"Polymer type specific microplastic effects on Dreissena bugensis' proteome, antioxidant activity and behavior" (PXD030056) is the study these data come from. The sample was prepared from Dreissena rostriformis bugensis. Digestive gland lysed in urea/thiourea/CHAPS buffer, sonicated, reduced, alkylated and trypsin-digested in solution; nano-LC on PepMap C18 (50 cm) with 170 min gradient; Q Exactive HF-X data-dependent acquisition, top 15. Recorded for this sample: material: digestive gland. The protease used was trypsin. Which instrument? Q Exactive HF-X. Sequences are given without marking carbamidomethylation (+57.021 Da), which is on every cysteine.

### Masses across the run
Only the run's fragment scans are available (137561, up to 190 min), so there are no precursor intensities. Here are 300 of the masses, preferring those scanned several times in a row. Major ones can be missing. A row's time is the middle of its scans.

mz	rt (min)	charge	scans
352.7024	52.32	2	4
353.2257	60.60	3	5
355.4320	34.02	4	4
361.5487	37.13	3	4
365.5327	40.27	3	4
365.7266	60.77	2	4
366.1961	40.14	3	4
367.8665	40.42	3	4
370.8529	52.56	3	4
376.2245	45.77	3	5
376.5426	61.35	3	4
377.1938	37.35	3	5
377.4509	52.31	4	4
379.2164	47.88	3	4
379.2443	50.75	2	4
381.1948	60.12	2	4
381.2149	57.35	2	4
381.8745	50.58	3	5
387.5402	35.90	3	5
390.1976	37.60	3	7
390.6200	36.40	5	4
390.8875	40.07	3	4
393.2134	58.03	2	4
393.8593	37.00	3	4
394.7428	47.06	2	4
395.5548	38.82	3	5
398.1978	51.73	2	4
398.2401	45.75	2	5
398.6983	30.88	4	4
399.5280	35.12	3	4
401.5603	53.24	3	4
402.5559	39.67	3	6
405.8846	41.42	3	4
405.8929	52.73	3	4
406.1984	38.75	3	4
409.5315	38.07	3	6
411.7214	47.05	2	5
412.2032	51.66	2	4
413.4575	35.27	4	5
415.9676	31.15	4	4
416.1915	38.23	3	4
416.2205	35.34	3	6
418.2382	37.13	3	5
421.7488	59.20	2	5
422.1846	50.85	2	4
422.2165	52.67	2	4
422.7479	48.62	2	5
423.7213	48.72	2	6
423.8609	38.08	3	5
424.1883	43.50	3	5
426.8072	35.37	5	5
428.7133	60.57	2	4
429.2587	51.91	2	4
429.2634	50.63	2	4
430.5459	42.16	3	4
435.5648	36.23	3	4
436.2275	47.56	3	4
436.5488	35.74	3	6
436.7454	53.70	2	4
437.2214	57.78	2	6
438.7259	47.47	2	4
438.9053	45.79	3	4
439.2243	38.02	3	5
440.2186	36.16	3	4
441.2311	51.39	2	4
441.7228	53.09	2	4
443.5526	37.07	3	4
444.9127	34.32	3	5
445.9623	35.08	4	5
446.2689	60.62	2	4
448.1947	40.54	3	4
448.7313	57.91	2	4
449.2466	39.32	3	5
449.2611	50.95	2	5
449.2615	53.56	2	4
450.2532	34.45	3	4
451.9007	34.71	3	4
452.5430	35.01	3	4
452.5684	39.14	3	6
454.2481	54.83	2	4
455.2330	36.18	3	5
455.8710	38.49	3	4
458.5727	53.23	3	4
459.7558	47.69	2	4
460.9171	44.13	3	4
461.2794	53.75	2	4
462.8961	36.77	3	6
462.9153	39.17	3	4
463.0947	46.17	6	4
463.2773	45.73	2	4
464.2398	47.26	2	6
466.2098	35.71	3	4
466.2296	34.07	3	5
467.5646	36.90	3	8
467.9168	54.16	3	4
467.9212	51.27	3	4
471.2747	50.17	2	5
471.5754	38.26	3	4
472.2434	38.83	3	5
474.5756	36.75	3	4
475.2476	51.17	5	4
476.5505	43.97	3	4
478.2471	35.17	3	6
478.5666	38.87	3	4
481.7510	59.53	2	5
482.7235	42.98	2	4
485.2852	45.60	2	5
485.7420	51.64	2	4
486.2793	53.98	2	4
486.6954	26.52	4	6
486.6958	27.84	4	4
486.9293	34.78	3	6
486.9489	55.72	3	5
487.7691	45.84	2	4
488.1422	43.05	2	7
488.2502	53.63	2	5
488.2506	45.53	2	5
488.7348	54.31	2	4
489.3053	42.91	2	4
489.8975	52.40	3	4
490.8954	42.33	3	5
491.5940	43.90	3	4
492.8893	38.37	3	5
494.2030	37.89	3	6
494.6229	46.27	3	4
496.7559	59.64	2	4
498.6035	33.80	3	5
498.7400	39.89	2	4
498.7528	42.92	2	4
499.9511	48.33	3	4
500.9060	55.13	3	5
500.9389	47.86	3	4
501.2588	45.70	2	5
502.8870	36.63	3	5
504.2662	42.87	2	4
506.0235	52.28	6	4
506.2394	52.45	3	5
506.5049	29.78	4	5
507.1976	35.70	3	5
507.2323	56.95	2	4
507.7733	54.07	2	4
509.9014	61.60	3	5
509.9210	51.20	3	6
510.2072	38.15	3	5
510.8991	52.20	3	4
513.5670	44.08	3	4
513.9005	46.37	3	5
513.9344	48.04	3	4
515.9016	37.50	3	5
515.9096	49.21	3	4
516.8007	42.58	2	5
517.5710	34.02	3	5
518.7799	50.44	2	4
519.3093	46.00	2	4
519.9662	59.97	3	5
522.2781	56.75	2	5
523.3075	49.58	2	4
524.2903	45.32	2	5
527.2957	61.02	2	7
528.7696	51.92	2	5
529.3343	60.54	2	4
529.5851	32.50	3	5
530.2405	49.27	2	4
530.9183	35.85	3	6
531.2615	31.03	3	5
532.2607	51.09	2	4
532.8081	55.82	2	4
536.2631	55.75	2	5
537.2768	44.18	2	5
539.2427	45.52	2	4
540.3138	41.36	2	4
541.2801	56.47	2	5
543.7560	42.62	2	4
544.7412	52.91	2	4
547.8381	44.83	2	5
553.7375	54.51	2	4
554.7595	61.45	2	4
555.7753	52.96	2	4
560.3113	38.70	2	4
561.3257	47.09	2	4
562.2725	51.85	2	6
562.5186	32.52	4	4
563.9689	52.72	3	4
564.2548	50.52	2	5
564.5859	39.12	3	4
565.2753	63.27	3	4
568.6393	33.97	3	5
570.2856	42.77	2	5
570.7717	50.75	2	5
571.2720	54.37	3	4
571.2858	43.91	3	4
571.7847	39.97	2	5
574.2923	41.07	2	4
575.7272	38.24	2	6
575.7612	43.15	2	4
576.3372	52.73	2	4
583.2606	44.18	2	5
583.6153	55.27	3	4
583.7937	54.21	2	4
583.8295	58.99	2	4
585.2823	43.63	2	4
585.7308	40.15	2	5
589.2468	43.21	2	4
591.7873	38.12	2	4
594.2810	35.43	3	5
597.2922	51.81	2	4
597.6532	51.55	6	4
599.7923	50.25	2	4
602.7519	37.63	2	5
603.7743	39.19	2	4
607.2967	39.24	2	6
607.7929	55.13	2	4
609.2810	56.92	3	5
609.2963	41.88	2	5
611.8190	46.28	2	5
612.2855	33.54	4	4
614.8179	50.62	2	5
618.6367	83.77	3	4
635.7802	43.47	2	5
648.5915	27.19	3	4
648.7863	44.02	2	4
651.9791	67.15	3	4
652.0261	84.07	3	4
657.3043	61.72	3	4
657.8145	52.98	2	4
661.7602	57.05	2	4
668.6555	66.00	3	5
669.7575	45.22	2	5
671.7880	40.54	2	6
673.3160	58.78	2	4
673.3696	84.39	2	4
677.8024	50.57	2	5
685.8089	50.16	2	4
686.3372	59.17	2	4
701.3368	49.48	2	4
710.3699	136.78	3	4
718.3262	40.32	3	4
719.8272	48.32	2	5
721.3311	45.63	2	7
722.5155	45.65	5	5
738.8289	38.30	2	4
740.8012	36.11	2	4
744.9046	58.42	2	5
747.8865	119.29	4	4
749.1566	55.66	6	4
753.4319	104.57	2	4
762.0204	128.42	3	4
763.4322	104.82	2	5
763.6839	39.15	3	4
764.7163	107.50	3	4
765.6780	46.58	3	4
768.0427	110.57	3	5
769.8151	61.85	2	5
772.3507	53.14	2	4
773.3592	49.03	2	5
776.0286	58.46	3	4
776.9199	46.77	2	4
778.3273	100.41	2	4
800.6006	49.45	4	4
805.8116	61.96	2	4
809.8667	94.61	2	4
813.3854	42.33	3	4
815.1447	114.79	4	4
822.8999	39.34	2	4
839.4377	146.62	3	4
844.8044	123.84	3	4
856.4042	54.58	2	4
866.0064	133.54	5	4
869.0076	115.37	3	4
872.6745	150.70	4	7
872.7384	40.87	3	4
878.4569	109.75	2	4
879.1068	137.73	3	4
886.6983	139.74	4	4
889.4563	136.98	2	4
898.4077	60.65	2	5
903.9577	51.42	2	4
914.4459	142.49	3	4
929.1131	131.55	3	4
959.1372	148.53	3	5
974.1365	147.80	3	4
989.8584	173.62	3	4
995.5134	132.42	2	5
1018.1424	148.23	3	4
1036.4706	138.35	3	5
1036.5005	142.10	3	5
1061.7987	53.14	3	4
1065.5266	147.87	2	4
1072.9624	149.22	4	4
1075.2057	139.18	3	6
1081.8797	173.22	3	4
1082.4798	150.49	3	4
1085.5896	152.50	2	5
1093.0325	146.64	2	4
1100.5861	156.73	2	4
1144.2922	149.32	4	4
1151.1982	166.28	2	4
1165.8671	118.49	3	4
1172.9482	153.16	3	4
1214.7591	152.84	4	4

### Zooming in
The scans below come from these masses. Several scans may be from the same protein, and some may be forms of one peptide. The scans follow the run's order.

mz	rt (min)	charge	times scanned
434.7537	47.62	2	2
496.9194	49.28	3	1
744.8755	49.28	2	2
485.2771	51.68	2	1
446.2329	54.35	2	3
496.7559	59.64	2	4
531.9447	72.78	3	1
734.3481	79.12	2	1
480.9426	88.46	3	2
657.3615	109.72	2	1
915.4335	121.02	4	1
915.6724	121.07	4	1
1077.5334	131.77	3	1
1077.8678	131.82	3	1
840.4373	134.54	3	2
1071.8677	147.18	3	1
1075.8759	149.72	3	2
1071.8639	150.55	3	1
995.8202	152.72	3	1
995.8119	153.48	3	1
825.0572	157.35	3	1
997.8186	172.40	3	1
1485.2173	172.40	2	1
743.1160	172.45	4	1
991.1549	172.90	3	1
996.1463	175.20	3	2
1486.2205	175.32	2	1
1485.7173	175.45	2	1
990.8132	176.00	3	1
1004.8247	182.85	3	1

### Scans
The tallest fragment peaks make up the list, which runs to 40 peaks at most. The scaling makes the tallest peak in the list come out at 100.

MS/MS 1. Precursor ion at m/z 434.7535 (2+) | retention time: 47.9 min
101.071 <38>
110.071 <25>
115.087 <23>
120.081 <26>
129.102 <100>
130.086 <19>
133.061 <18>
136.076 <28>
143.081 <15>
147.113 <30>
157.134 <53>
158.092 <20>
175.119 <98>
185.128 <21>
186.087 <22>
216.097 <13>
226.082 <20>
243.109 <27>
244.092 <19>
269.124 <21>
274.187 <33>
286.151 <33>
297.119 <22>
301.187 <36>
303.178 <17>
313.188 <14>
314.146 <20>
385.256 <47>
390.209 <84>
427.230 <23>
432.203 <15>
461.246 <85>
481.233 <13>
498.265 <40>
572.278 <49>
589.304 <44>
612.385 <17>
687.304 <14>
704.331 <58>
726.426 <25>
Possible peptides:
- AANNLPLR: probable, 95%
From: Sulfatase N-terminal domain-containing protein (DPMN_016123, A0A9D4N937, Dreissena polymorpha)
Annotated peaks:
175.119,y1
385.256,y3
726.426,y6
115.087,a2
158.092,y1-NH3
612.385,y5
143.081,b2

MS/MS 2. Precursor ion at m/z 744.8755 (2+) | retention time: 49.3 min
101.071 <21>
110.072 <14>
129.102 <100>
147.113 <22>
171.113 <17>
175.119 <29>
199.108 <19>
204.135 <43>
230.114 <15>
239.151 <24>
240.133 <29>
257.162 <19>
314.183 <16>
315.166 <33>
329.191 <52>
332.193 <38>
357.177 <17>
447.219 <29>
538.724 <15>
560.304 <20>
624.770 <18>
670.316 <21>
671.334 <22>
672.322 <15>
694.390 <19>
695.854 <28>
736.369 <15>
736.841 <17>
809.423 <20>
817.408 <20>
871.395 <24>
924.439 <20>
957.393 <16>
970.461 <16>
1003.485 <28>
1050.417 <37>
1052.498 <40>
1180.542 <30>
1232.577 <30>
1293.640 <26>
Possible peptides:
- KQTQWEQLDQGK: secure, 99%
From: ORM1-like protein 2 (DPMN_065544, A0A9D3YRU7, Dreissena polymorpha)
Annotated peaks:
129.102,y1-H2O
204.135,y2
332.193,y3
315.166,y3-NH3
1232.577,y10
240.133,b2-NH3
447.219,y4
1003.485,y8
239.151,b2-H2O
147.113,y1
671.334,y6-NH3
101.071,immonium Q
817.408,y7
560.304,y5
257.162,b2
357.177,internal QLD
314.183,y3-H2O
672.322,y11-NH3^2
736.369,precursor-NH3^2

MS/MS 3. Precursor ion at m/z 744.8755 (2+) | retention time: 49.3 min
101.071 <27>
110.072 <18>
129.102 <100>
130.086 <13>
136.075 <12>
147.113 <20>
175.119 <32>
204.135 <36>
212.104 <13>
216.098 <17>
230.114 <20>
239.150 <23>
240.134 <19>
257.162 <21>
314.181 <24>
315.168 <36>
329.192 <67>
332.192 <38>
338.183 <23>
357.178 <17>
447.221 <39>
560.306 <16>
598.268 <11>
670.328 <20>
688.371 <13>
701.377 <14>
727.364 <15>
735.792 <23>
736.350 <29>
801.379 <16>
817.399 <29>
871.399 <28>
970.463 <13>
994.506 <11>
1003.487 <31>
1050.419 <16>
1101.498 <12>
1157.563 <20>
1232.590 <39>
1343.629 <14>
The same precursor as scan 2 and at about the same time. Recurring here: that scan's y1, y2, y3, y4, y5, y7, y8 and y10.
Possible peptides:
- KQTQWEQLDQGK: secure, 99%
From: ORM1-like protein 2 (DPMN_065544, A0A9D3YRU7, Dreissena polymorpha)
Annotated peaks:
129.102,y1-H2O
447.221,y4
1232.590,y10
332.192,y3
204.135,y2
315.168,y3-NH3
1003.487,y8
817.399,y7
101.071,immonium Q
314.181,y3-H2O
239.150,b2-H2O
257.162,b2
147.113,y1
230.114,internal QT
1157.563,b9
240.134,b2-NH3
357.178,internal QLD
560.306,y5
1343.629,y11-NH3
688.371,y6
212.104,internal QT-H2O
130.086,y1-NH3

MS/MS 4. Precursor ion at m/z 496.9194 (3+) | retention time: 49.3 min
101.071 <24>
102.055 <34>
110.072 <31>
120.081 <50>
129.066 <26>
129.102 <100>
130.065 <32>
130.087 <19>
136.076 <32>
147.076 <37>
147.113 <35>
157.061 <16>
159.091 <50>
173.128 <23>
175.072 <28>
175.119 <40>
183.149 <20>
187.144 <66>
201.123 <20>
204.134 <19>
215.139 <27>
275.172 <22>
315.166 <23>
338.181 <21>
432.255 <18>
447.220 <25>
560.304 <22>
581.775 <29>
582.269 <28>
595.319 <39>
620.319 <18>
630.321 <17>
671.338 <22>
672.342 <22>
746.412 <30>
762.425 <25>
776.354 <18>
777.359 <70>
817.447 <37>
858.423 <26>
Same neutral mass as scan 2, at another charge and at about the same time. Shared peaks include that scan's y1, y2, y4 and y5.
Possible peptides:
- KQTQWEQLDQGK: probable, 90%
From: ORM1-like protein 2 (DPMN_065544, A0A9D3YRU7, Dreissena polymorpha)
Annotated peaks:
129.102,y1-H2O
159.091,immonium W
120.081,b2-H2O^2
147.113,y1
102.055,immonium E
447.220,y4
101.071,immonium Q
315.166,y3-NH3
672.342,b5
560.304,y5
671.338,y6-NH3
130.087,y1-NH3
204.134,y2

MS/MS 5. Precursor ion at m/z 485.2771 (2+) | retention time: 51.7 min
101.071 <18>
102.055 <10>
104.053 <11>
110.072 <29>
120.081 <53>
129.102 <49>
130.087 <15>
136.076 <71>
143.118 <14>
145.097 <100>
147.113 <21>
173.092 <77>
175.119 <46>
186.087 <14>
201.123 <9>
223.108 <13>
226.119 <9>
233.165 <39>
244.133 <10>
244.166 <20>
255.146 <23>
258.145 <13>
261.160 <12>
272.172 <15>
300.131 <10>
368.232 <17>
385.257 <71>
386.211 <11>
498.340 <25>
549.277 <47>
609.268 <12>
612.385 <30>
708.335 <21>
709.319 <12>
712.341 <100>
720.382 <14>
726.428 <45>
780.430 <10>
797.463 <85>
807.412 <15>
Against scan 1, this peptide measures about 101.05 Da heavier. Shared peaks include scan 1's y1, y3, y5 and y6. Moved by the same mass: scan 1's b2 to 244.133 (b3 here).
Possible peptides:
- TAANNLPLR: secure, 99%
From: Sulfatase N-terminal domain-containing protein (DPMN_016123, A0A9D4N937, Dreissena polymorpha)
Annotated peaks:
145.097,a2
797.463,y7
173.092,b2
385.257,y3
175.119,y1
726.428,y6
612.385,y5
498.340,y4
368.232,y3-NH3
186.087,internal AN
244.133,b3
300.131,internal ANN
226.119,b3-H2O

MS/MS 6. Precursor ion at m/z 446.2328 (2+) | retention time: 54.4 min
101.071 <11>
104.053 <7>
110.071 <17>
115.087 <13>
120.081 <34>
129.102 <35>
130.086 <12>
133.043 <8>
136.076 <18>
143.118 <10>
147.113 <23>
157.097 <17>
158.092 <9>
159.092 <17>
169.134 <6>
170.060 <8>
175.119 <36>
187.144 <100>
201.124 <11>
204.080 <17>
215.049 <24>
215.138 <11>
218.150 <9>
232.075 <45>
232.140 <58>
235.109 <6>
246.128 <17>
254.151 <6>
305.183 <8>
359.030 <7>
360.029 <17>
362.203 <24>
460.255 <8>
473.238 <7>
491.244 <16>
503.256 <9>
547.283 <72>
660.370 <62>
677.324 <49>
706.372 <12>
Possible peptides:
- TLWEGGTK: secure, 99%
From: Sulfatase N-terminal domain-containing protein (DPMN_016123, A0A9D4N937, Dreissena polymorpha)
Annotated peaks:
187.144,a2
677.324,y6
129.102,y1-H2O
362.203,y4
147.113,y1
159.092,immonium W
246.128,y5^2
491.244,y5
130.086,y1-NH3
215.138,b2
305.183,y3
473.238,y5-H2O

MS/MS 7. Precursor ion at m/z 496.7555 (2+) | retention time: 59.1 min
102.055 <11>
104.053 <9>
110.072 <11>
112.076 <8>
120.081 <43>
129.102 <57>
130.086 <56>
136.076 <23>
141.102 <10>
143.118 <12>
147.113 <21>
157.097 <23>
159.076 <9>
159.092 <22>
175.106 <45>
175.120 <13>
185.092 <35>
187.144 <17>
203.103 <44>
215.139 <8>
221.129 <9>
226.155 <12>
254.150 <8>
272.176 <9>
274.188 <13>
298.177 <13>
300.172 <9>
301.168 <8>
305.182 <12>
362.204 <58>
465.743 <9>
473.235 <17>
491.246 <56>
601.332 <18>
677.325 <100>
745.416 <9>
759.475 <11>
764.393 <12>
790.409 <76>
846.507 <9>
Against scan 6, the neutral mass is about 101.05 Da heavier. The peaks in common include scan 6's y1, y3, y4, y5 and y6.
Possible peptides:
- TTLWEGGTK: secure, 99%
From: Sulfatase N-terminal domain-containing protein (DPMN_016123, A0A9D4N937, Dreissena polymorpha)
Annotated peaks:
677.325,y6
790.409,y7
362.204,y4
129.102,y1-H2O
491.246,y5
130.086,y1-NH3
175.106,a2
203.103,b2
185.092,b2-H2O
159.092,immonium W
147.113,y1
187.144,internal TL-CO
473.235,y5-H2O
298.177,b3-H2O
305.182,y3
102.055,immonium E
159.076,internal GT
272.176,internal LW-CO
300.172,internal LW
215.139,internal TL

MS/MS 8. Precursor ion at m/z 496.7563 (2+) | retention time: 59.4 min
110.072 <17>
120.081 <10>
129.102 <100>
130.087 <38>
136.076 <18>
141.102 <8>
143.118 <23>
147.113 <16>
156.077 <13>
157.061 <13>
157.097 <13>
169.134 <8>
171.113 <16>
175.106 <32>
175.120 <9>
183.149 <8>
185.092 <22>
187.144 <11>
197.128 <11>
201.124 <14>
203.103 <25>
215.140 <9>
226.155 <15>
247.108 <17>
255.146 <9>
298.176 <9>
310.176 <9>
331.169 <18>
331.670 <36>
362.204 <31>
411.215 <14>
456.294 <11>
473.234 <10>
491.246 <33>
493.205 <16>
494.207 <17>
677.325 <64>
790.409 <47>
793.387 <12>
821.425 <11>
The same precursor as scan 7 and at about the same time. Recurring here: that scan's b2, y1, y4, y5, y6 and y7.
Possible peptides:
- TTLWEGGTK: secure, 99%
From: Sulfatase N-terminal domain-containing protein (DPMN_016123, A0A9D4N937, Dreissena polymorpha)
Annotated peaks:
129.102,y1-H2O
677.325,y6
790.409,y7
130.087,y1-NH3
491.246,y5
175.106,a2
362.204,y4
203.103,b2
185.092,b2-H2O
147.113,y1
187.144,internal TL-CO
197.128,internal TL-H2O
473.234,y5-H2O
215.140,internal TL
298.176,b3-H2O

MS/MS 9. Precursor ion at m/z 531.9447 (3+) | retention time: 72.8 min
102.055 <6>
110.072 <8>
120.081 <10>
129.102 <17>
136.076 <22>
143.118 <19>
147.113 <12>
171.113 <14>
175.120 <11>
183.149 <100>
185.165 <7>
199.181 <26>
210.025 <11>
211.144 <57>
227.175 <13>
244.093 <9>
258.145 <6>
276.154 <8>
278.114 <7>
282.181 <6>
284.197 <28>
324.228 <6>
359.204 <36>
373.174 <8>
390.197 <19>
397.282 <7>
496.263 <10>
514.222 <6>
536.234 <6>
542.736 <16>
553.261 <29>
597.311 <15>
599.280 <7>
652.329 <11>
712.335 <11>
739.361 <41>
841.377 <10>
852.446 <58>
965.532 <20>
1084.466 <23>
Possible peptides:
- GIILIGGEEDTHPSR: secure, 99%
From: PITH domain-containing protein (DPMN_104812, A0A9D4HG31, Dreissena polymorpha)
Annotated peaks:
359.204,y3
284.197,b3
1084.466,y10
143.118,a2
542.736,y10^2
597.311,y5
171.113,b2
712.335,y6
175.120,y1
841.377,y7
496.263,y4
244.093,internal GGE
110.072,immonium H
599.280,y11^2
397.282,b4
102.055,immonium E
514.222,y9^2

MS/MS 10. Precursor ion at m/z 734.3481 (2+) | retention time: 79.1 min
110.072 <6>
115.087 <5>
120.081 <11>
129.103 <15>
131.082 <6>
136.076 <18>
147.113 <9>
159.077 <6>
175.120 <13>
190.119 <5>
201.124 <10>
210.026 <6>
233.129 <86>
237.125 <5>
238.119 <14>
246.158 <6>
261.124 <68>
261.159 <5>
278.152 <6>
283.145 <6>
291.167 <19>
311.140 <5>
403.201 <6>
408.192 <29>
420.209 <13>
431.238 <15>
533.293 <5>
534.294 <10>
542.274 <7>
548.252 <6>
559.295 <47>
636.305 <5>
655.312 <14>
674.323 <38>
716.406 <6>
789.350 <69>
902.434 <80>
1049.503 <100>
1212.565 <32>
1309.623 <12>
Possible peptides:
- GTPYFLDDQGQAR: secure, 99%
From: ORM1-like protein 2 (DPMN_065544, A0A9D3YRU7, Dreissena polymorpha)
Annotated peaks:
1049.503,y9
233.129,internal PY-CO
902.434,y8
789.350,y7
261.124,internal PY
559.295,y5
674.323,y6
1212.565,y10
408.192,internal PYF
136.076,immonium Y
431.238,y4
655.312,y11^2
238.119,b3-H2O
175.120,y1
1309.623,y11
120.081,immonium F
542.274,y5-NH3
159.077,b2
283.145,internal YF-CO
131.082,a2
246.158,y2
548.252,b5-H2O
261.159,internal FL
636.305,internal PYFLD
311.140,internal YF

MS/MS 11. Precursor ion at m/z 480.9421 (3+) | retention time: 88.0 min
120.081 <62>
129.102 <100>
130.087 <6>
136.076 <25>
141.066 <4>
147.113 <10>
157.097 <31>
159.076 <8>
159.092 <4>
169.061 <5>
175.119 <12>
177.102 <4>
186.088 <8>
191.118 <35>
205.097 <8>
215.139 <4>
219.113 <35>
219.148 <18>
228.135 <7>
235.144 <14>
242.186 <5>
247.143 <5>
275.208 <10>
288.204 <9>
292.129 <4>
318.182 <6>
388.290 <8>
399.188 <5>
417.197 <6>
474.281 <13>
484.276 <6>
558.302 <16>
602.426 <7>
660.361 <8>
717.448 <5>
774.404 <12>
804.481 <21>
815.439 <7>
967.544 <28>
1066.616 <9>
Possible peptides:
- GVAFVYSDTLLKK: secure, 99%
From: Sulfatase N-terminal domain-containing protein (DPMN_016123, A0A9D4N937, Dreissena polymorpha)
Annotated peaks:
129.102,a2
120.081,immonium F
191.118,internal AF-CO
219.113,internal AF
157.097,b2
967.544,y8
136.076,immonium Y
804.481,y7
219.148,internal FV-CO
275.208,y2
147.113,y1
1066.616,y9
388.290,y3
228.135,b3
602.426,y5
484.276,y8^2
130.087,y1-NH3
417.197,internal SDTL
318.182,internal VAF
247.143,internal FV
717.448,y6
242.186,internal LK
215.139,internal TL

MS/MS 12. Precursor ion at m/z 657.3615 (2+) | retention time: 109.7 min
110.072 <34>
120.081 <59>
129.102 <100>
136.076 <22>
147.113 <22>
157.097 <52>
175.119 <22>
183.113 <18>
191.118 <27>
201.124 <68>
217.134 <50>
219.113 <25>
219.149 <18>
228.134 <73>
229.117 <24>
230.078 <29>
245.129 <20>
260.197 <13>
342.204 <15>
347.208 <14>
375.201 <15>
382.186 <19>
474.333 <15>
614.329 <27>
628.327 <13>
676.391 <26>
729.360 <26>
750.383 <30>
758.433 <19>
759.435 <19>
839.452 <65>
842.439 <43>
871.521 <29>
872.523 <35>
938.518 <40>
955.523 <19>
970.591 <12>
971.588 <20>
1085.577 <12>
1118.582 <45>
Possible peptides:
- GVAFVYSDTLLK with an M+1 precursor: secure, 99%
From: Sulfatase N-terminal domain-containing protein (DPMN_016123, A0A9D4N937, Dreissena polymorpha)
Annotated peaks:
129.102,a2
228.134,b3
839.452,y7
120.081,immonium F
157.097,b2
938.518,y8
191.118,internal AF-CO
676.391,y6
219.113,internal AF
136.076,immonium Y
147.113,y1
375.201,b4
474.333,y4
347.208,a4
260.197,y2
1085.577,y9

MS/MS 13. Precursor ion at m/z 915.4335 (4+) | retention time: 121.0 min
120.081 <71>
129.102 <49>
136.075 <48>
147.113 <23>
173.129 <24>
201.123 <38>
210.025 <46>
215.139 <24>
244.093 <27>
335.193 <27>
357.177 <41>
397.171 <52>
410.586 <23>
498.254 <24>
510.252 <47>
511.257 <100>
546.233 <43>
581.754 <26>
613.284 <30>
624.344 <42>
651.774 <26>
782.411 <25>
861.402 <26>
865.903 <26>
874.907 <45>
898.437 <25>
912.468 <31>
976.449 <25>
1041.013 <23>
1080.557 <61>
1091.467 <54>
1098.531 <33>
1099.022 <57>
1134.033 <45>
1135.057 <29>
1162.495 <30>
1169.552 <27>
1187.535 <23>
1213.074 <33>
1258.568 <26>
Possible peptides:
- NRPNMTFDDAASAADQEFDLRPDPSGVLEYSTK with an M+1 precursor: probable, 90%
From: PITH domain-containing protein (DPMN_104812, A0A9D4HG31, Dreissena polymorpha)
Annotated peaks:
120.081,immonium F
1080.557,y10
1091.467,b9
397.171,internal PDPS
129.102,y1-H2O
136.075,immonium Y
1134.033,y20^2
546.233,b9^2
1098.531,y19^2
1213.074,y22^2
912.468,y16^2
1162.495,b10
613.284,b5
1169.552,y21^2
335.193,y3
244.093,internal DQ
651.774,b12-H2O^2
861.402,b7
581.754,b10^2
976.449,b8
498.254,y4
1041.013,y18^2
147.113,y1

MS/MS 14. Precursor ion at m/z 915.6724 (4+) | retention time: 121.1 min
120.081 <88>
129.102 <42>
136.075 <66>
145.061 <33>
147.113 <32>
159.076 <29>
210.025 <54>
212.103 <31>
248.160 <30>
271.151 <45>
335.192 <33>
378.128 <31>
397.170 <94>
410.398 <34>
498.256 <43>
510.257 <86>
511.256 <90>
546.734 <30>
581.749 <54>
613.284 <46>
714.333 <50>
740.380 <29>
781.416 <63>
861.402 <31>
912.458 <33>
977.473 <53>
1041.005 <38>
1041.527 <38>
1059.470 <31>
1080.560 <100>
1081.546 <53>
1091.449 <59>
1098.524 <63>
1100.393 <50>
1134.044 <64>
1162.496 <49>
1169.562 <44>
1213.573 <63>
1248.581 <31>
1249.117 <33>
Possible peptides:
- NRPNMTFDDAASAADQEFDLRPDPSGVLEYSTK with an M+2 precursor: secure, 99%
From: PITH domain-containing protein (DPMN_104812, A0A9D4HG31, Dreissena polymorpha)
Annotated peaks:
1080.560,y10
397.170,internal PDPS
120.081,immonium F
136.075,immonium Y
1134.044,y20^2
781.416,y14^2
1098.524,y19^2
1091.449,b9
581.749,b10^2
714.333,b6
1162.496,b10
613.284,b5
271.151,b2
1169.562,y21^2
498.256,y4
129.102,y1-H2O
1041.005,y18^2
912.458,y16^2
145.061,internal SG
335.192,y3
147.113,y1
1248.581,y23^2
212.103,internal PN
1059.470,y29^3
861.402,b7
378.128,internal FDD
248.160,y2
159.076,internal AS
740.380,y6

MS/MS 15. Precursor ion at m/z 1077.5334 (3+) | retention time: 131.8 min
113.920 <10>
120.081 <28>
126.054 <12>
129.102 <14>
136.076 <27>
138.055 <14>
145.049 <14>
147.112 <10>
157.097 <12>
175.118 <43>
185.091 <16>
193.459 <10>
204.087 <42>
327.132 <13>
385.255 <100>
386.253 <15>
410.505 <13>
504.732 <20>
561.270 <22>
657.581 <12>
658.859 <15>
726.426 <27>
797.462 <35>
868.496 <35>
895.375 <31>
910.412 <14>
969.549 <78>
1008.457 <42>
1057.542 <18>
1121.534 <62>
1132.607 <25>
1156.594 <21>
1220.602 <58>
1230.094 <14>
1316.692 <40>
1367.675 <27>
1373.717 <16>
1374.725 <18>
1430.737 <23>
Possible peptides:
- SRGFM(ox)DNALLVFTTDNGGPSYTAANNLPLR with an M+2 precursor: probable, 90%
- SRGFM(ox)DNALLVFTTDN(deam)GGPSYTAANNLPLR with an M+1 precursor: outside chance, 5%
A deamidated peptide is hard to tell from a heavier isotope of the unmodified one.
From: Sulfatase N-terminal domain-containing protein (DPMN_016123, A0A9D4N937, Dreissena polymorpha)
Annotated peaks, assuming the first:
385.255,y3
969.549,y9
1121.534,b10
1220.602,b11
175.118,y1
1008.457,b9
1316.692,y12
797.462,y7
868.496,y8
895.375,b8
120.081,immonium F
726.426,y6
1367.675,b12
136.076,immonium Y
1132.607,y10
1430.737,y14
561.270,b10^2
504.732,b9^2
1374.725,y13 13C
1057.542,b10-CH4SO
185.091,internal PS
1373.717,y13
658.859,y12^2
157.097,internal PS-CO

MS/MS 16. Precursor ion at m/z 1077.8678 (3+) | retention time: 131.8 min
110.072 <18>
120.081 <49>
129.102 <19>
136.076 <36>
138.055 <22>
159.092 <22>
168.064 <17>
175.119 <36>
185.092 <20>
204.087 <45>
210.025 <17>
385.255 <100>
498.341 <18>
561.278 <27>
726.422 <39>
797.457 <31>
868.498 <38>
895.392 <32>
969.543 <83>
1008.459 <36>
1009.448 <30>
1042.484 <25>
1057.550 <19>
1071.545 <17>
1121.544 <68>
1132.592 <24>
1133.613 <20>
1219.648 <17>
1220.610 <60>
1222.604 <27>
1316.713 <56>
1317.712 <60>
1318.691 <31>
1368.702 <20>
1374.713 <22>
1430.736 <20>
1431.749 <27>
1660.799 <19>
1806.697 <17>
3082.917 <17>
Possible peptides:
- SRGFM(ox)DNALLVFTTDNGGPSYTAANNLPLR with an M+3 precursor: uncertain, 55%
- SRGFM(ox)DNALLVFTTDN(deam)GGPSYTAANNLPLR with an M+2 precursor: outside chance, 30%
A deamidated peptide is hard to tell from a heavier isotope of the unmodified one.
From: Sulfatase N-terminal domain-containing protein (DPMN_016123, A0A9D4N937, Dreissena polymorpha)
Annotated peaks, assuming the first:
385.255,y3
969.543,y9
1121.544,b10
1317.712,y12 13C
1220.610,b11
1316.713,y12
120.081,immonium F
726.422,y6
868.498,y8
1008.459,b9
136.076,immonium Y
175.119,y1
797.457,y7
561.278,b10^2
1431.749,y14 13C
1132.592,y10
1430.736,y14
185.092,internal PS
498.341,y4
1219.648,y11

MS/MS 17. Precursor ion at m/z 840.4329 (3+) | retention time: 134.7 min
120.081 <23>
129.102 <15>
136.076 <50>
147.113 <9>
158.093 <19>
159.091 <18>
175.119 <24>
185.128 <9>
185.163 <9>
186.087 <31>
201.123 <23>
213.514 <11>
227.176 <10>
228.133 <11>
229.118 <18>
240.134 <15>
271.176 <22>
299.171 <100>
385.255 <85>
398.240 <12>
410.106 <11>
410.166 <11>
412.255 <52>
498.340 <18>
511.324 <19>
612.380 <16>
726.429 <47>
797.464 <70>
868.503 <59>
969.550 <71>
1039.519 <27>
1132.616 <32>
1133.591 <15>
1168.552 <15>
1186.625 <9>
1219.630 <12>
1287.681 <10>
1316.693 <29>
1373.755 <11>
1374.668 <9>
Against scan 5, this peptide measures about 1549.74 Da heavier. The peaks in common include scan 5's y1, y3, y4, y5, y6 and y7.
Possible peptides:
- NALLVFTTDNGGPSYTAANNLPLR: secure, 99%
From: Sulfatase N-terminal domain-containing protein (DPMN_016123, A0A9D4N937, Dreissena polymorpha)
Annotated peaks:
299.171,b3
385.255,y3
969.550,y9
797.464,y7
868.503,y8
412.255,b4
136.076,immonium Y
726.429,y6
1132.616,y10
186.087,b2
1316.693,y12
175.119,y1
120.081,immonium F
271.176,a3
511.324,b5
158.093,a2
498.340,y4
612.380,y5
1219.630,y11
228.133,internal NL
227.176,internal LL
185.128,internal AL

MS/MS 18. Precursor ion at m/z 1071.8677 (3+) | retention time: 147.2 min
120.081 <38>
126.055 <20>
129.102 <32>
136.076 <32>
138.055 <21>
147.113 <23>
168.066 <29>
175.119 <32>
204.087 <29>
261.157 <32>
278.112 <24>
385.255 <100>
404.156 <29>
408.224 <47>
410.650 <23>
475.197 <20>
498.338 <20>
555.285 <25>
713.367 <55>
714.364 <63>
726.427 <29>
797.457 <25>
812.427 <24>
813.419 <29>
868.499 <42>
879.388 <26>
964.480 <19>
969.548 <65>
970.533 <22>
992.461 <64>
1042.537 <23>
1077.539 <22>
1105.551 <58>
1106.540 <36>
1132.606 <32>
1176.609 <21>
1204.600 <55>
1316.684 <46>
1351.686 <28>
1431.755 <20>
Possible peptides:
- SRGFMDNALLVFTTDNGGPSYTAANNLPLR with an M+1 precursor: favoured, 80%
- SRGFMDNALLVFTTDN(deam)GGPSYTAANNLPLR: outside chance, 10%
A deamidated peptide is hard to tell from a heavier isotope of the unmodified one.
From: Sulfatase N-terminal domain-containing protein (DPMN_016123, A0A9D4N937, Dreissena polymorpha)
Annotated peaks, assuming the first:
385.255,y3
969.548,y9
992.461,b9
1105.551,b10
1204.600,b11
1316.684,y12
868.499,y8
120.081,immonium F
175.119,y1
136.076,immonium Y
1132.606,y10
726.427,y6
1351.686,b12
879.388,b8
797.457,y7
498.338,y4

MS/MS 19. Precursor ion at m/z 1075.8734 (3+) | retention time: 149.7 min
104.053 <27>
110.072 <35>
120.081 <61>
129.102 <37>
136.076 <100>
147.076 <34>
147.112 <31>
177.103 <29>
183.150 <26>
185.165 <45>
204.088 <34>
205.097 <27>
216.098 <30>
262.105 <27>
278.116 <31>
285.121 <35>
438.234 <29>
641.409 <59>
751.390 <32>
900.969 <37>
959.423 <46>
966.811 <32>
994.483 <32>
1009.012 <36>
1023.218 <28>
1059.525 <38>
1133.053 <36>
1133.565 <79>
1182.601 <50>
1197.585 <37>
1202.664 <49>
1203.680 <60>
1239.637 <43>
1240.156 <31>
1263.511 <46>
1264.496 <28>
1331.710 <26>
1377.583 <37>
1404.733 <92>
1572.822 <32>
Possible peptides:
- GFMDNALLVFTTDNGGPSYTAANNLPLRGAK: probable, 90%
From: Sulfatase N-terminal domain-containing protein (DPMN_016123, A0A9D4N937, Dreissena polymorpha)
Annotated peaks:
136.076,immonium Y
1133.565,y22^2 13C
120.081,immonium F
641.409,y6
1182.601,y23^2
1059.525,y21^2
900.969,y18^2
129.102,y1-H2O
1133.053,y22^2
1009.012,y20^2
147.112,y1
177.103,a2
205.097,b2
104.053,immonium M

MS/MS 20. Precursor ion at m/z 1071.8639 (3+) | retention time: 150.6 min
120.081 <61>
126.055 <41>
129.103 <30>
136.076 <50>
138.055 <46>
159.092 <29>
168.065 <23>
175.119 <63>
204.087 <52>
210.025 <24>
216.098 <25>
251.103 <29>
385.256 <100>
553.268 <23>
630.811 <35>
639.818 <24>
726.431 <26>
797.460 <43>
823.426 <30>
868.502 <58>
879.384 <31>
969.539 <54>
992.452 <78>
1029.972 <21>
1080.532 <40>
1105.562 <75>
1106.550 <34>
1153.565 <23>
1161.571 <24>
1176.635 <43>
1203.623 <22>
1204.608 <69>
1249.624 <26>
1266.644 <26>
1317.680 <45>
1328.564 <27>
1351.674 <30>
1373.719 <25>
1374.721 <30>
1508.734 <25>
Possible peptides:
- SRGFMDNALLVFTTDNGGPSYTAANNLPLR with an M+1 precursor: favoured, 70%
- SRGFMDNALLVFTTDN(deam)GGPSYTAANNLPLR: outside chance, 20%
A deamidated peptide is hard to tell from a heavier isotope of the unmodified one.
From: Sulfatase N-terminal domain-containing protein (DPMN_016123, A0A9D4N937, Dreissena polymorpha)
Annotated peaks, assuming the first:
385.256,y3
992.452,b9
1105.562,b10
1204.608,b11
175.119,y1
120.081,immonium F
868.502,y8
969.539,y9
136.076,immonium Y
1317.680,y25^2
797.460,y7
879.384,b8
1374.721,y13 13C
1351.674,b12
251.103,internal SY
726.431,y6
1373.719,y13
553.268,b10^2

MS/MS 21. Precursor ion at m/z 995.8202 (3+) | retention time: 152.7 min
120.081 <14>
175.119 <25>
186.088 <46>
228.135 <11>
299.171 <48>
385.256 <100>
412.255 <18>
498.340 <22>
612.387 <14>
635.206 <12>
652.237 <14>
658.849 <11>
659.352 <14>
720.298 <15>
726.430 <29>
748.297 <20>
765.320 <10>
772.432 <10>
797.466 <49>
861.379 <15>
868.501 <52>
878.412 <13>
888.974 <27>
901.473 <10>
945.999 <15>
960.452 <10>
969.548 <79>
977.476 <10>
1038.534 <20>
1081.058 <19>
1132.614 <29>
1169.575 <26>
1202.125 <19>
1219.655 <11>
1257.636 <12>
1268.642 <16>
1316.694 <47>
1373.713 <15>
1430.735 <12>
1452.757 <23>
Compared with scan 17, this peptide measures about 466.16 Da heavier. Shared peaks include scan 17's y5, y6, y7, y8, y9, y10, y11 and y12. Shifted by that mass: that scan's b2 to 652.237 (b6 here), b3 to 765.320 (b7 here), b4 to 878.412 (b8 here), b5 to 977.476 (b9 here).
Possible peptides:
- GFM(ox)DNALLVFTTDNGGPSYTAANNLPLR: secure, 99%
From: Sulfatase N-terminal domain-containing protein (DPMN_016123, A0A9D4N937, Dreissena polymorpha)
Annotated peaks:
385.256,y3
969.548,y9
868.501,y8
797.466,y7
299.171,internal NAL
1316.694,y12
186.088,internal NA
1132.614,y10
726.430,y6
175.119,y1
498.340,y4
748.297,b7-NH3
412.255,internal NALL
1373.713,y13
861.379,b8-NH3
652.237,b6
612.387,y5
120.081,immonium F
659.352,y12^2 13C
878.412,b8
1430.735,y14
635.206,b6-NH3
1219.655,y11
658.849,y12^2
228.135,internal NL
765.320,b7
977.476,b9
960.452,b9-NH3

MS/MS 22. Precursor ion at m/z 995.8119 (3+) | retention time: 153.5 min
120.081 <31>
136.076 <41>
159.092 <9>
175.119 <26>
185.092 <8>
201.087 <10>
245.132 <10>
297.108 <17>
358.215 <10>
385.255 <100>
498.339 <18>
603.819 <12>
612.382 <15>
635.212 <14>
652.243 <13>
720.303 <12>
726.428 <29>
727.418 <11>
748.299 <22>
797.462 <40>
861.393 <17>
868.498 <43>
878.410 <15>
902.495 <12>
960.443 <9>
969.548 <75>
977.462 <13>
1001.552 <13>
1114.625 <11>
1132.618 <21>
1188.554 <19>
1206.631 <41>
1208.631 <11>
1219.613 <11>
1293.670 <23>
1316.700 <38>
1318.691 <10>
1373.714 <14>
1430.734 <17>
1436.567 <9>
Same precursor as scan 21. Recurring here: that scan's y6, y7, y8, y9, y10, y12, y13 and y14.
Possible peptides:
- GFM(ox)DNALLVFTTDNGGPSYTAANNLPLR: probable, 90%
From: Sulfatase N-terminal domain-containing protein (DPMN_016123, A0A9D4N937, Dreissena polymorpha)
Annotated peaks:
385.255,y3
969.548,y9
868.498,y8
136.076,immonium Y
797.462,y7
1316.700,y12
120.081,immonium F
726.428,y6
175.119,y1
748.299,b7-NH3
1132.618,y10
498.339,y4
1430.734,y14
878.410,b8
612.382,y5
635.212,b6-NH3
1373.714,y13
652.243,b6
960.443,b9-NH3
185.092,internal PS

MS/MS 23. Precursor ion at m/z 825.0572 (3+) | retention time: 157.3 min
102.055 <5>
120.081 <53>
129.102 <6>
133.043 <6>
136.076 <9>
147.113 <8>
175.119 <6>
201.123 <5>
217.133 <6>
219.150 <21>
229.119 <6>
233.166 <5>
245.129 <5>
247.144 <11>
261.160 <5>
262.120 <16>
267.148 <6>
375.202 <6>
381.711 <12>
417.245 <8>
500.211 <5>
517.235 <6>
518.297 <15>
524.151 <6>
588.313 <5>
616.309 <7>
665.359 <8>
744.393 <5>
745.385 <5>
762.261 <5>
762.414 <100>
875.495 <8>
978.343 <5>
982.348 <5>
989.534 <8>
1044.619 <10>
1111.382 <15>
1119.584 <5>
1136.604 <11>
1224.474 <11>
Possible peptides:
- FVESDCDEELLFNIPFTGNVK: secure, 99%
From: PITH domain-containing protein (DPMN_104812, A0A9D4HG31, Dreissena polymorpha)
Annotated peaks:
762.414,y7
120.081,immonium F
219.150,a2
262.120,internal FN
1111.382,b9
518.297,y5
381.711,y7^2
247.144,b2
1224.474,b10
1136.604,y10
417.245,y4
665.359,y6
875.495,y8
147.113,y1
989.534,y9
616.309,internal PFTGNV
217.133,internal PF-CO
129.102,y1-H2O
229.119,internal VE
375.202,internal LFN
133.043,immonium C(cam)
245.129,internal PF
201.123,internal VE-CO
982.348,b8
102.055,immonium E
233.166,internal LF-CO
744.393,y7-H2O
261.160,internal LF
1119.584,y10-NH3
745.385,y7-NH3

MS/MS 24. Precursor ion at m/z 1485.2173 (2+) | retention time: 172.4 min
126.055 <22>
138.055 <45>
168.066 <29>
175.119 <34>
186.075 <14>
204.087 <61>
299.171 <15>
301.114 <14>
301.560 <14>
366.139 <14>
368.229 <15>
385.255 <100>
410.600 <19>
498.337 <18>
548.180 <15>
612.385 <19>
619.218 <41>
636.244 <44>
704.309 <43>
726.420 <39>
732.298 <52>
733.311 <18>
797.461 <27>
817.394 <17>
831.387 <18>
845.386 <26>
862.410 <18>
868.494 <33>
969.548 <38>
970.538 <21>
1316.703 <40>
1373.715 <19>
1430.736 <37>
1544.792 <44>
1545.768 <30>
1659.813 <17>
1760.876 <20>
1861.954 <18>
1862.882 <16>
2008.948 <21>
Relative to scan 22, the neutral mass is about 15.99 Da lighter. The peaks in common include that scan's y5, y6, y7, y8, y9, y12, y13 and y14. Moved by the same mass: scan 22's b6 to 636.244, b8 to 862.410.
Possible peptides:
- GFMDNALLVFTTDNGGPSYTAANNLPLR: probable, 90%
From: Sulfatase N-terminal domain-containing protein (DPMN_016123, A0A9D4N937, Dreissena polymorpha)
Annotated peaks:
385.255,y3
732.298,b7-NH3
1544.792,y15
636.244,b6
619.218,b6-NH3
1316.703,y12
726.420,y6
969.548,y9
1430.736,y14
175.119,y1
868.494,y8
797.461,y7
845.386,b8-NH3
2008.948,y19
1760.876,y17
612.385,y5
1373.715,y13
498.337,y4
862.410,b8
1659.813,y16
548.180,b5-NH3
299.171,internal NAL
368.229,y3-NH3
301.114,internal DNA

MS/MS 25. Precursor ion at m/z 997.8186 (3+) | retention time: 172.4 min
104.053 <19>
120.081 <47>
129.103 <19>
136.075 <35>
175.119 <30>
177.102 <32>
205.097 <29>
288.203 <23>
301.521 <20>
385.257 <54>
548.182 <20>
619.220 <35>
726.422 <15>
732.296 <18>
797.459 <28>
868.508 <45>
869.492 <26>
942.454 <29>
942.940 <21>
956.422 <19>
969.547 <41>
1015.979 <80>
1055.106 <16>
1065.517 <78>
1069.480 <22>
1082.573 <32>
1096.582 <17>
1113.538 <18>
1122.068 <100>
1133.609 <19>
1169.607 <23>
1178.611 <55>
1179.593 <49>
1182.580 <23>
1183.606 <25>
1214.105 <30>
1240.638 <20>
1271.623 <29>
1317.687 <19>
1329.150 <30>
Against scan 24, the neutral mass is about 22.01 Da heavier. Shared peaks include that scan's y1, y3, y6, y7, y8 and y9.
Possible peptides:
- GFMDNALLVFTTDNGGPSYTAANNLPLR, carrying a sodium ion in place of a proton (+21.982 Da) at an undetermined site: probable, 90%
From: Sulfatase N-terminal domain-containing protein (DPMN_016123, A0A9D4N937, Dreissena polymorpha)
Annotated peaks:
1122.068,y21^2
1015.979,y19^2
1065.517,y20^2
1178.611,y22^2
385.257,y3
120.081,immonium F
868.508,y8
969.547,y9
619.220,b6-NH3
136.075,immonium Y
177.102,a2
175.119,y1
1214.105,y23^2
205.097,b2
942.454,y18^2
797.459,y7
1169.607,y22-H2O^2
288.203,y2
548.182,b5-NH3
104.053,immonium M
732.296,b7-NH3
1113.538,y21-NH3^2
726.422,y6

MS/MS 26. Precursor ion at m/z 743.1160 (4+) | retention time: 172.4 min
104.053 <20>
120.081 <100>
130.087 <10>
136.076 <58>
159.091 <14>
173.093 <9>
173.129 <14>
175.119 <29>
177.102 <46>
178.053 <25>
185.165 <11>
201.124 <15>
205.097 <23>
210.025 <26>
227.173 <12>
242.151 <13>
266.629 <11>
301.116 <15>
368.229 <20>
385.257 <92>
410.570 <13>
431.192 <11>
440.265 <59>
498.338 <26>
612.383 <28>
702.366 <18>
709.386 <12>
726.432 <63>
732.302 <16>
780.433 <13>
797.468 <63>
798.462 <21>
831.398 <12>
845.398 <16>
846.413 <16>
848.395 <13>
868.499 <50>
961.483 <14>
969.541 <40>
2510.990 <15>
Same neutral mass as scan 24, in a different charge state and at about the same time. The peaks in common include scan 24's y1, y3, y4, y5, y6, y7, y8 and y9.
Possible peptides:
- GFMDNALLVFTTDNGGPSYTAANNLPLR: probable, 90%
From: Sulfatase N-terminal domain-containing protein (DPMN_016123, A0A9D4N937, Dreissena polymorpha)
Annotated peaks:
120.081,immonium F
385.257,y3
726.432,y6
797.468,y7
136.076,immonium Y
868.499,y8
177.102,a2
969.541,y9
175.119,y1
612.383,y5
498.338,y4
205.097,b2
104.053,immonium M
368.229,y3-NH3
845.398,b8-NH3
732.302,b7-NH3
301.116,internal DNA
961.483,b9
780.433,y7-NH3
173.093,internal TA

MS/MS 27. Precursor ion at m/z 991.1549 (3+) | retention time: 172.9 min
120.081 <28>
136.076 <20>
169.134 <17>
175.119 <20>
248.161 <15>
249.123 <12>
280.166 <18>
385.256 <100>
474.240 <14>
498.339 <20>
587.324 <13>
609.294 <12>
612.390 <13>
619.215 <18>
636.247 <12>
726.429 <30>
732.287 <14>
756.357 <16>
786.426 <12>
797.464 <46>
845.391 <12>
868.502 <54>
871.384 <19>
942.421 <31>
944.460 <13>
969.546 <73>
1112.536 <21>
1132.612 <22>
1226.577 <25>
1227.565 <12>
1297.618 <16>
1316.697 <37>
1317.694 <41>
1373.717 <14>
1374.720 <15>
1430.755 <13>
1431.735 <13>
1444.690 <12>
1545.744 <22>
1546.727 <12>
Possible peptides:
- GFMDNALLVFTTDNGGPSYTAANNLPLR with an M+2 precursor: favoured, 75%
- GFMDNALLVFTTDN(deam)GGPSYTAANNLPLR with an M+1 precursor: outside chance, 15%
A deamidated peptide is hard to tell from a heavier isotope of the unmodified one.
From: Sulfatase N-terminal domain-containing protein (DPMN_016123, A0A9D4N937, Dreissena polymorpha)
Annotated peaks, assuming the first:
385.256,y3
969.546,y9
868.502,y8
797.464,y7
1317.694,y12 13C
1316.697,y12
726.429,y6
120.081,immonium F
1132.612,y10
498.339,y4
175.119,y1
136.076,immonium Y
619.215,b6-NH3
1374.720,y13 13C
1373.717,y13
612.390,y5
944.460,b9-NH3
1430.755,y14
249.123,internal FT
845.391,b8-NH3
636.247,b6

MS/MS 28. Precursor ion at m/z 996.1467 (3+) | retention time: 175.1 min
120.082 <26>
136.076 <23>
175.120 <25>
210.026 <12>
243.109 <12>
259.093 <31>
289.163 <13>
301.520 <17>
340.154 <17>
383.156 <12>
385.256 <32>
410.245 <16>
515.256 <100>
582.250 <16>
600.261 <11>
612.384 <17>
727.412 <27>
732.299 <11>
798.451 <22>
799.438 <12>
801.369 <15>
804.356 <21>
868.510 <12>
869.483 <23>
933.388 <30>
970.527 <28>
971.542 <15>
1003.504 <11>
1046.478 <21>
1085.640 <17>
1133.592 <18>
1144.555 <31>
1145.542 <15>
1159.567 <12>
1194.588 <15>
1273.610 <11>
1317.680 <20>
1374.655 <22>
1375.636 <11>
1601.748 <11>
Against scan 21, this peptide measures about 0.98 Da heavier. Shared peaks include that scan's y1, y3 and y5. Shifted by that mass: that scan's y6 to 727.412, y7 to 798.451, y8 to 869.483, y9 to 970.527, y10 to 1133.592.
Possible peptides:
- GFM(ox)DNALLVFTTDNGGPSYTAAN(deam)NLPLR: favoured, 80%
- GFMDNALLVFTTDNGGP(ox)SYTAAN(deam)NLPLR: outside chance, 10%
The fragments leave the site open.
From: Sulfatase N-terminal domain-containing protein (DPMN_016123, A0A9D4N937, Dreissena polymorpha)
Annotated peaks, assuming the first:
385.256,y3
970.527,y9
727.412,y6
120.082,immonium F
175.120,y1
869.483,y8
136.076,immonium Y
798.451,y7
1317.680,y12
1133.592,y10
612.384,y5

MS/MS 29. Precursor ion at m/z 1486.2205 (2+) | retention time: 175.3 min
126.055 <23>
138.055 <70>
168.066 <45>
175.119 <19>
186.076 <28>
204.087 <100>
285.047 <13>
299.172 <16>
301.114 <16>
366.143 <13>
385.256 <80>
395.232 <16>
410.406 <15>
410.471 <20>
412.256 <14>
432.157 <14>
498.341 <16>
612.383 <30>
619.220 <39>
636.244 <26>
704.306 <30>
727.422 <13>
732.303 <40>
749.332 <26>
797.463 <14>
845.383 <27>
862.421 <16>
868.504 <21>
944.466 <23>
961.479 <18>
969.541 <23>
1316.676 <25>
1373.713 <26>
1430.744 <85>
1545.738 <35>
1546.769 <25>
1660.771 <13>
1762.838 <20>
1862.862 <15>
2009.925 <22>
Possible peptides:
- GFMDNALLVFTTDN(deam)GGPSYTAANNLPLR with an M+1 precursor: probable, 90%
From: Sulfatase N-terminal domain-containing protein (DPMN_016123, A0A9D4N937, Dreissena polymorpha)
Annotated peaks:
1430.744,y14
385.256,y3
732.303,b7-NH3
619.220,b6-NH3
1545.738,y15
612.383,y5
845.383,b8-NH3
636.244,b6
1373.713,y13
749.332,b7
1316.676,y12
944.466,b9-NH3
969.541,y9
2009.925,y19
868.504,y8
175.119,y1
961.479,b9
862.421,b8
299.172,internal NAL
301.114,internal DNA
498.341,y4
1862.862,y18
797.463,y7
432.157,internal MDNA
412.256,internal NALL
1660.771,y16

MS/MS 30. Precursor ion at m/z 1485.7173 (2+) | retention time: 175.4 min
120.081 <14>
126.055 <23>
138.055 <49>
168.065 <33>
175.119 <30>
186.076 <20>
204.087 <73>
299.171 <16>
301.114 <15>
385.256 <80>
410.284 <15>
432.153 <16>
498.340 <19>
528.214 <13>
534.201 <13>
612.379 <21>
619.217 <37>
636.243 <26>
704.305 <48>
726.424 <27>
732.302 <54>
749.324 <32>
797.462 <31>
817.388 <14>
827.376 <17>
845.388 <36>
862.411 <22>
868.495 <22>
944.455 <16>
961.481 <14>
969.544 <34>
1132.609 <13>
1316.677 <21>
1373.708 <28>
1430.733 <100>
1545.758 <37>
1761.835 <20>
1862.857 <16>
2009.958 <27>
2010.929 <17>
Relative to scan 26, the neutral mass is about 0.99 Da heavier. Recurring here: that scan's y1, y3, y4, y5, y6, y7, y8 and y9.
Possible peptides:
- GFMDNALLVFTTDN(deam)GGPSYTAANNLPLR: secure, 99%
From: Sulfatase N-terminal domain-containing protein (DPMN_016123, A0A9D4N937, Dreissena polymorpha)
Annotated peaks:
1430.733,y14
385.256,y3
732.302,b7-NH3
619.217,b6-NH3
1545.758,y15
845.388,b8-NH3
969.544,y9
749.324,b7
797.462,y7
175.119,y1
1373.708,y13
2009.958,y19
726.424,y6
636.243,b6
862.411,b8
868.495,y8
1316.677,y12
612.379,y5
1761.835,y17
498.340,y4
944.455,b9-NH3
299.171,internal NAL
432.153,internal MDNA
301.114,internal DNA
120.081,immonium F
961.481,b9
1132.609,y10

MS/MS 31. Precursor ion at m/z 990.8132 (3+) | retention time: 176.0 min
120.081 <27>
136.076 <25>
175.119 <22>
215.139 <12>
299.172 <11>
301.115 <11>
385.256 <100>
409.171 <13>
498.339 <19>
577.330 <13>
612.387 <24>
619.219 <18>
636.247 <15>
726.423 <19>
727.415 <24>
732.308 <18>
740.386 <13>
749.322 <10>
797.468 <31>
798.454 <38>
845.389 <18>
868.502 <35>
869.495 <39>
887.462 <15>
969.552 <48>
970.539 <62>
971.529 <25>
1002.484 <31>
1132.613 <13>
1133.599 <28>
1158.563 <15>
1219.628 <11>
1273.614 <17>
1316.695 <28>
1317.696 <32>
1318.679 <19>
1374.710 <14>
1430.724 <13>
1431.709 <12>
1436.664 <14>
The same neutral mass as scan 30, at another charge. Recurring here: that scan's y5, y6, y7, y8, y9, y10, y12 and y14.
Possible peptides:
- GFMDNALLVFTTDN(deam)GGPSYTAANNLPLR: probable, 85%
From: Sulfatase N-terminal domain-containing protein (DPMN_016123, A0A9D4N937, Dreissena polymorpha)
Annotated peaks:
385.256,y3
969.552,y9
868.502,y8
1317.696,y12 13C
797.468,y7
1316.695,y12
120.081,immonium F
136.076,immonium Y
612.387,y5
175.119,y1
498.339,y4
726.423,y6
732.308,b7-NH3
845.389,b8-NH3
619.219,b6-NH3
636.247,b6
1132.613,y10
1430.724,y14
299.172,internal NAL
301.115,internal DNA
1219.628,y11
749.322,b7

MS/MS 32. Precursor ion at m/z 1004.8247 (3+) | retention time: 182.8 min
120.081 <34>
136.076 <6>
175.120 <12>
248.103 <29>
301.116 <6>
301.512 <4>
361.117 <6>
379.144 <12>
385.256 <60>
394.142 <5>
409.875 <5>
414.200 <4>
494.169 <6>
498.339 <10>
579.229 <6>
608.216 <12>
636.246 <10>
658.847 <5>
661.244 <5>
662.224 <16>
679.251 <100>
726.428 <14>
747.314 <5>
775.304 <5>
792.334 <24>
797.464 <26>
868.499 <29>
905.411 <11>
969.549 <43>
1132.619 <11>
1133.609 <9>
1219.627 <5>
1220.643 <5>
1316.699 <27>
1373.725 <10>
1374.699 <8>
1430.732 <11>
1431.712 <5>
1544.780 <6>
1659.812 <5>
Compared with scan 26, the neutral mass is about 43.02 Da heavier. Shared peaks include scan 26's y1, y3, y4, y6, y7, y8 and y9.
Possible peptides:
- (carb)-GFMDNALLVFTTDNGGPSYTAANNLPLR: probable, 85%
From: Sulfatase N-terminal domain-containing protein (DPMN_016123, A0A9D4N937, Dreissena polymorpha)
Annotated peaks:
679.251,b6
385.256,y3
969.549,y9
120.081,immonium F
248.103,b2
868.499,y8
1316.699,y12
797.464,y7
792.334,b7
662.224,b6-NH3
726.428,y6
379.144,b3
175.120,y1
608.216,b5
1430.732,y14
1132.619,y10
905.411,b8
498.339,y4
1373.725,y13
494.169,b4
301.116,internal DNA
136.076,immonium Y
361.117,internal MDN
1544.780,y15
661.244,b6-H2O
658.847,y12^2
775.304,b7-NH3
394.142,internal FMD
1659.812,y16
414.200,internal DNAL

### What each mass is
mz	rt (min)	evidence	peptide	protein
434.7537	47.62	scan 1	AANNLPLR	Sulfatase N-terminal domain-containing protein (A0A9D4N937)
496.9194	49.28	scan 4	KQTQWEQLDQGK	ORM1-like protein 2 (A0A9D3YRU7)
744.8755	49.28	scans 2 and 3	KQTQWEQLDQGK	ORM1-like protein 2 (A0A9D3YRU7)
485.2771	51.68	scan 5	TAANNLPLR	Sulfatase N-terminal domain-containing protein (A0A9D4N937)
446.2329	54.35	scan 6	TLWEGGTK	Sulfatase N-terminal domain-containing protein (A0A9D4N937)
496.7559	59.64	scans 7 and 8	TTLWEGGTK	Sulfatase N-terminal domain-containing protein (A0A9D4N937)
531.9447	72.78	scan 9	GIILIGGEEDTHPSR	PITH domain-containing protein (A0A9D4HG31)
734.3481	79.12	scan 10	GTPYFLDDQGQAR	ORM1-like protein 2 (A0A9D3YRU7)
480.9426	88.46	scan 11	GVAFVYSDTLLKK	Sulfatase N-terminal domain-containing protein (A0A9D4N937)
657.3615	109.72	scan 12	GVAFVYSDTLLK with an M+1 precursor	Sulfatase N-terminal domain-containing protein (A0A9D4N937)
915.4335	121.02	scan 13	NRPNMTFDDAASAADQEFDLRPDPSGVLEYSTK with an M+1 precursor	PITH domain-containing protein (A0A9D4HG31)
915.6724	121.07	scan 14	NRPNMTFDDAASAADQEFDLRPDPSGVLEYSTK with an M+2 precursor	PITH domain-containing protein (A0A9D4HG31)
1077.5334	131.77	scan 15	SRGFM(ox)DNALLVFTTDNGGPSYTAANNLPLR with an M+2 precursor	Sulfatase N-terminal domain-containing protein (A0A9D4N937)
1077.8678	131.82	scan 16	SRGFM(ox)DNALLVFTTDNGGPSYTAANNLPLR with an M+3 precursor (uncertain)	Sulfatase N-terminal domain-containing protein (A0A9D4N937)
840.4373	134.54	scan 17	NALLVFTTDNGGPSYTAANNLPLR	Sulfatase N-terminal domain-containing protein (A0A9D4N937)
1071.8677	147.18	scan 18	SRGFMDNALLVFTTDNGGPSYTAANNLPLR with an M+1 precursor (uncertain)	Sulfatase N-terminal domain-containing protein (A0A9D4N937)
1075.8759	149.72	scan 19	GFMDNALLVFTTDNGGPSYTAANNLPLRGAK	Sulfatase N-terminal domain-containing protein (A0A9D4N937)
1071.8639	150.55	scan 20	SRGFMDNALLVFTTDNGGPSYTAANNLPLR with an M+1 precursor (uncertain)	Sulfatase N-terminal domain-containing protein (A0A9D4N937)
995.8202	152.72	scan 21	GFM(ox)DNALLVFTTDNGGPSYTAANNLPLR	Sulfatase N-terminal domain-containing protein (A0A9D4N937)
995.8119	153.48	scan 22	GFM(ox)DNALLVFTTDNGGPSYTAANNLPLR	Sulfatase N-terminal domain-containing protein (A0A9D4N937)
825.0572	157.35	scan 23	FVESDCDEELLFNIPFTGNVK	PITH domain-containing protein (A0A9D4HG31)
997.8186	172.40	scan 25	GFMDNALLVFTTDNGGPSYTAANNLPLR and a sodium ion in place of a proton (+21.982 Da), position not fixed by the fragments	Sulfatase N-terminal domain-containing protein (A0A9D4N937)
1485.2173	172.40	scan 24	GFMDNALLVFTTDNGGPSYTAANNLPLR	Sulfatase N-terminal domain-containing protein (A0A9D4N937)
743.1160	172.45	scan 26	GFMDNALLVFTTDNGGPSYTAANNLPLR	Sulfatase N-terminal domain-containing protein (A0A9D4N937)
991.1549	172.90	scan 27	GFMDNALLVFTTDNGGPSYTAANNLPLR with an M+2 precursor (uncertain)	Sulfatase N-terminal domain-containing protein (A0A9D4N937)
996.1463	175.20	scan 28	GFM(ox)DNALLVFTTDNGGPSYTAAN(deam)NLPLR (site uncertain)	Sulfatase N-terminal domain-containing protein (A0A9D4N937)
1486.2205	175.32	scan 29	GFMDNALLVFTTDN(deam)GGPSYTAANNLPLR with an M+1 precursor	Sulfatase N-terminal domain-containing protein (A0A9D4N937)
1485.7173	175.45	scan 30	GFMDNALLVFTTDN(deam)GGPSYTAANNLPLR	Sulfatase N-terminal domain-containing protein (A0A9D4N937)
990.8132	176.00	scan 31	GFMDNALLVFTTDN(deam)GGPSYTAANNLPLR	Sulfatase N-terminal domain-containing protein (A0A9D4N937)
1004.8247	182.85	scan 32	(carb)-GFMDNALLVFTTDNGGPSYTAANNLPLR	Sulfatase N-terminal domain-containing protein (A0A9D4N937)

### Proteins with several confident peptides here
- Scans 1, 5, 6, 7, 8, 11, 12, 15, 16, 17, 18, 19, 20, 21, 22, 24, 25, 26, 27, 28, 29, 30, 31 and 32: 10 peptides of Sulfatase N-terminal domain-containing protein (DPMN_016123, A0A9D4N937, Dreissena polymorpha). These scans cover residues 222-276 of its 438 residues.
- Scans 2, 3, 4 and 10: 2 peptides of ORM1-like protein 2 (DPMN_065544, A0A9D3YRU7, Dreissena polymorpha). These scans cover residues 69-93 of its 153 residues.
- Scans 9, 13, 14 and 23: 3 peptides of PITH domain-containing protein (DPMN_104812, A0A9D4HG31, Dreissena polymorpha). These scans cover residues 68-88, 91-105 and 111-143 of its 212 residues.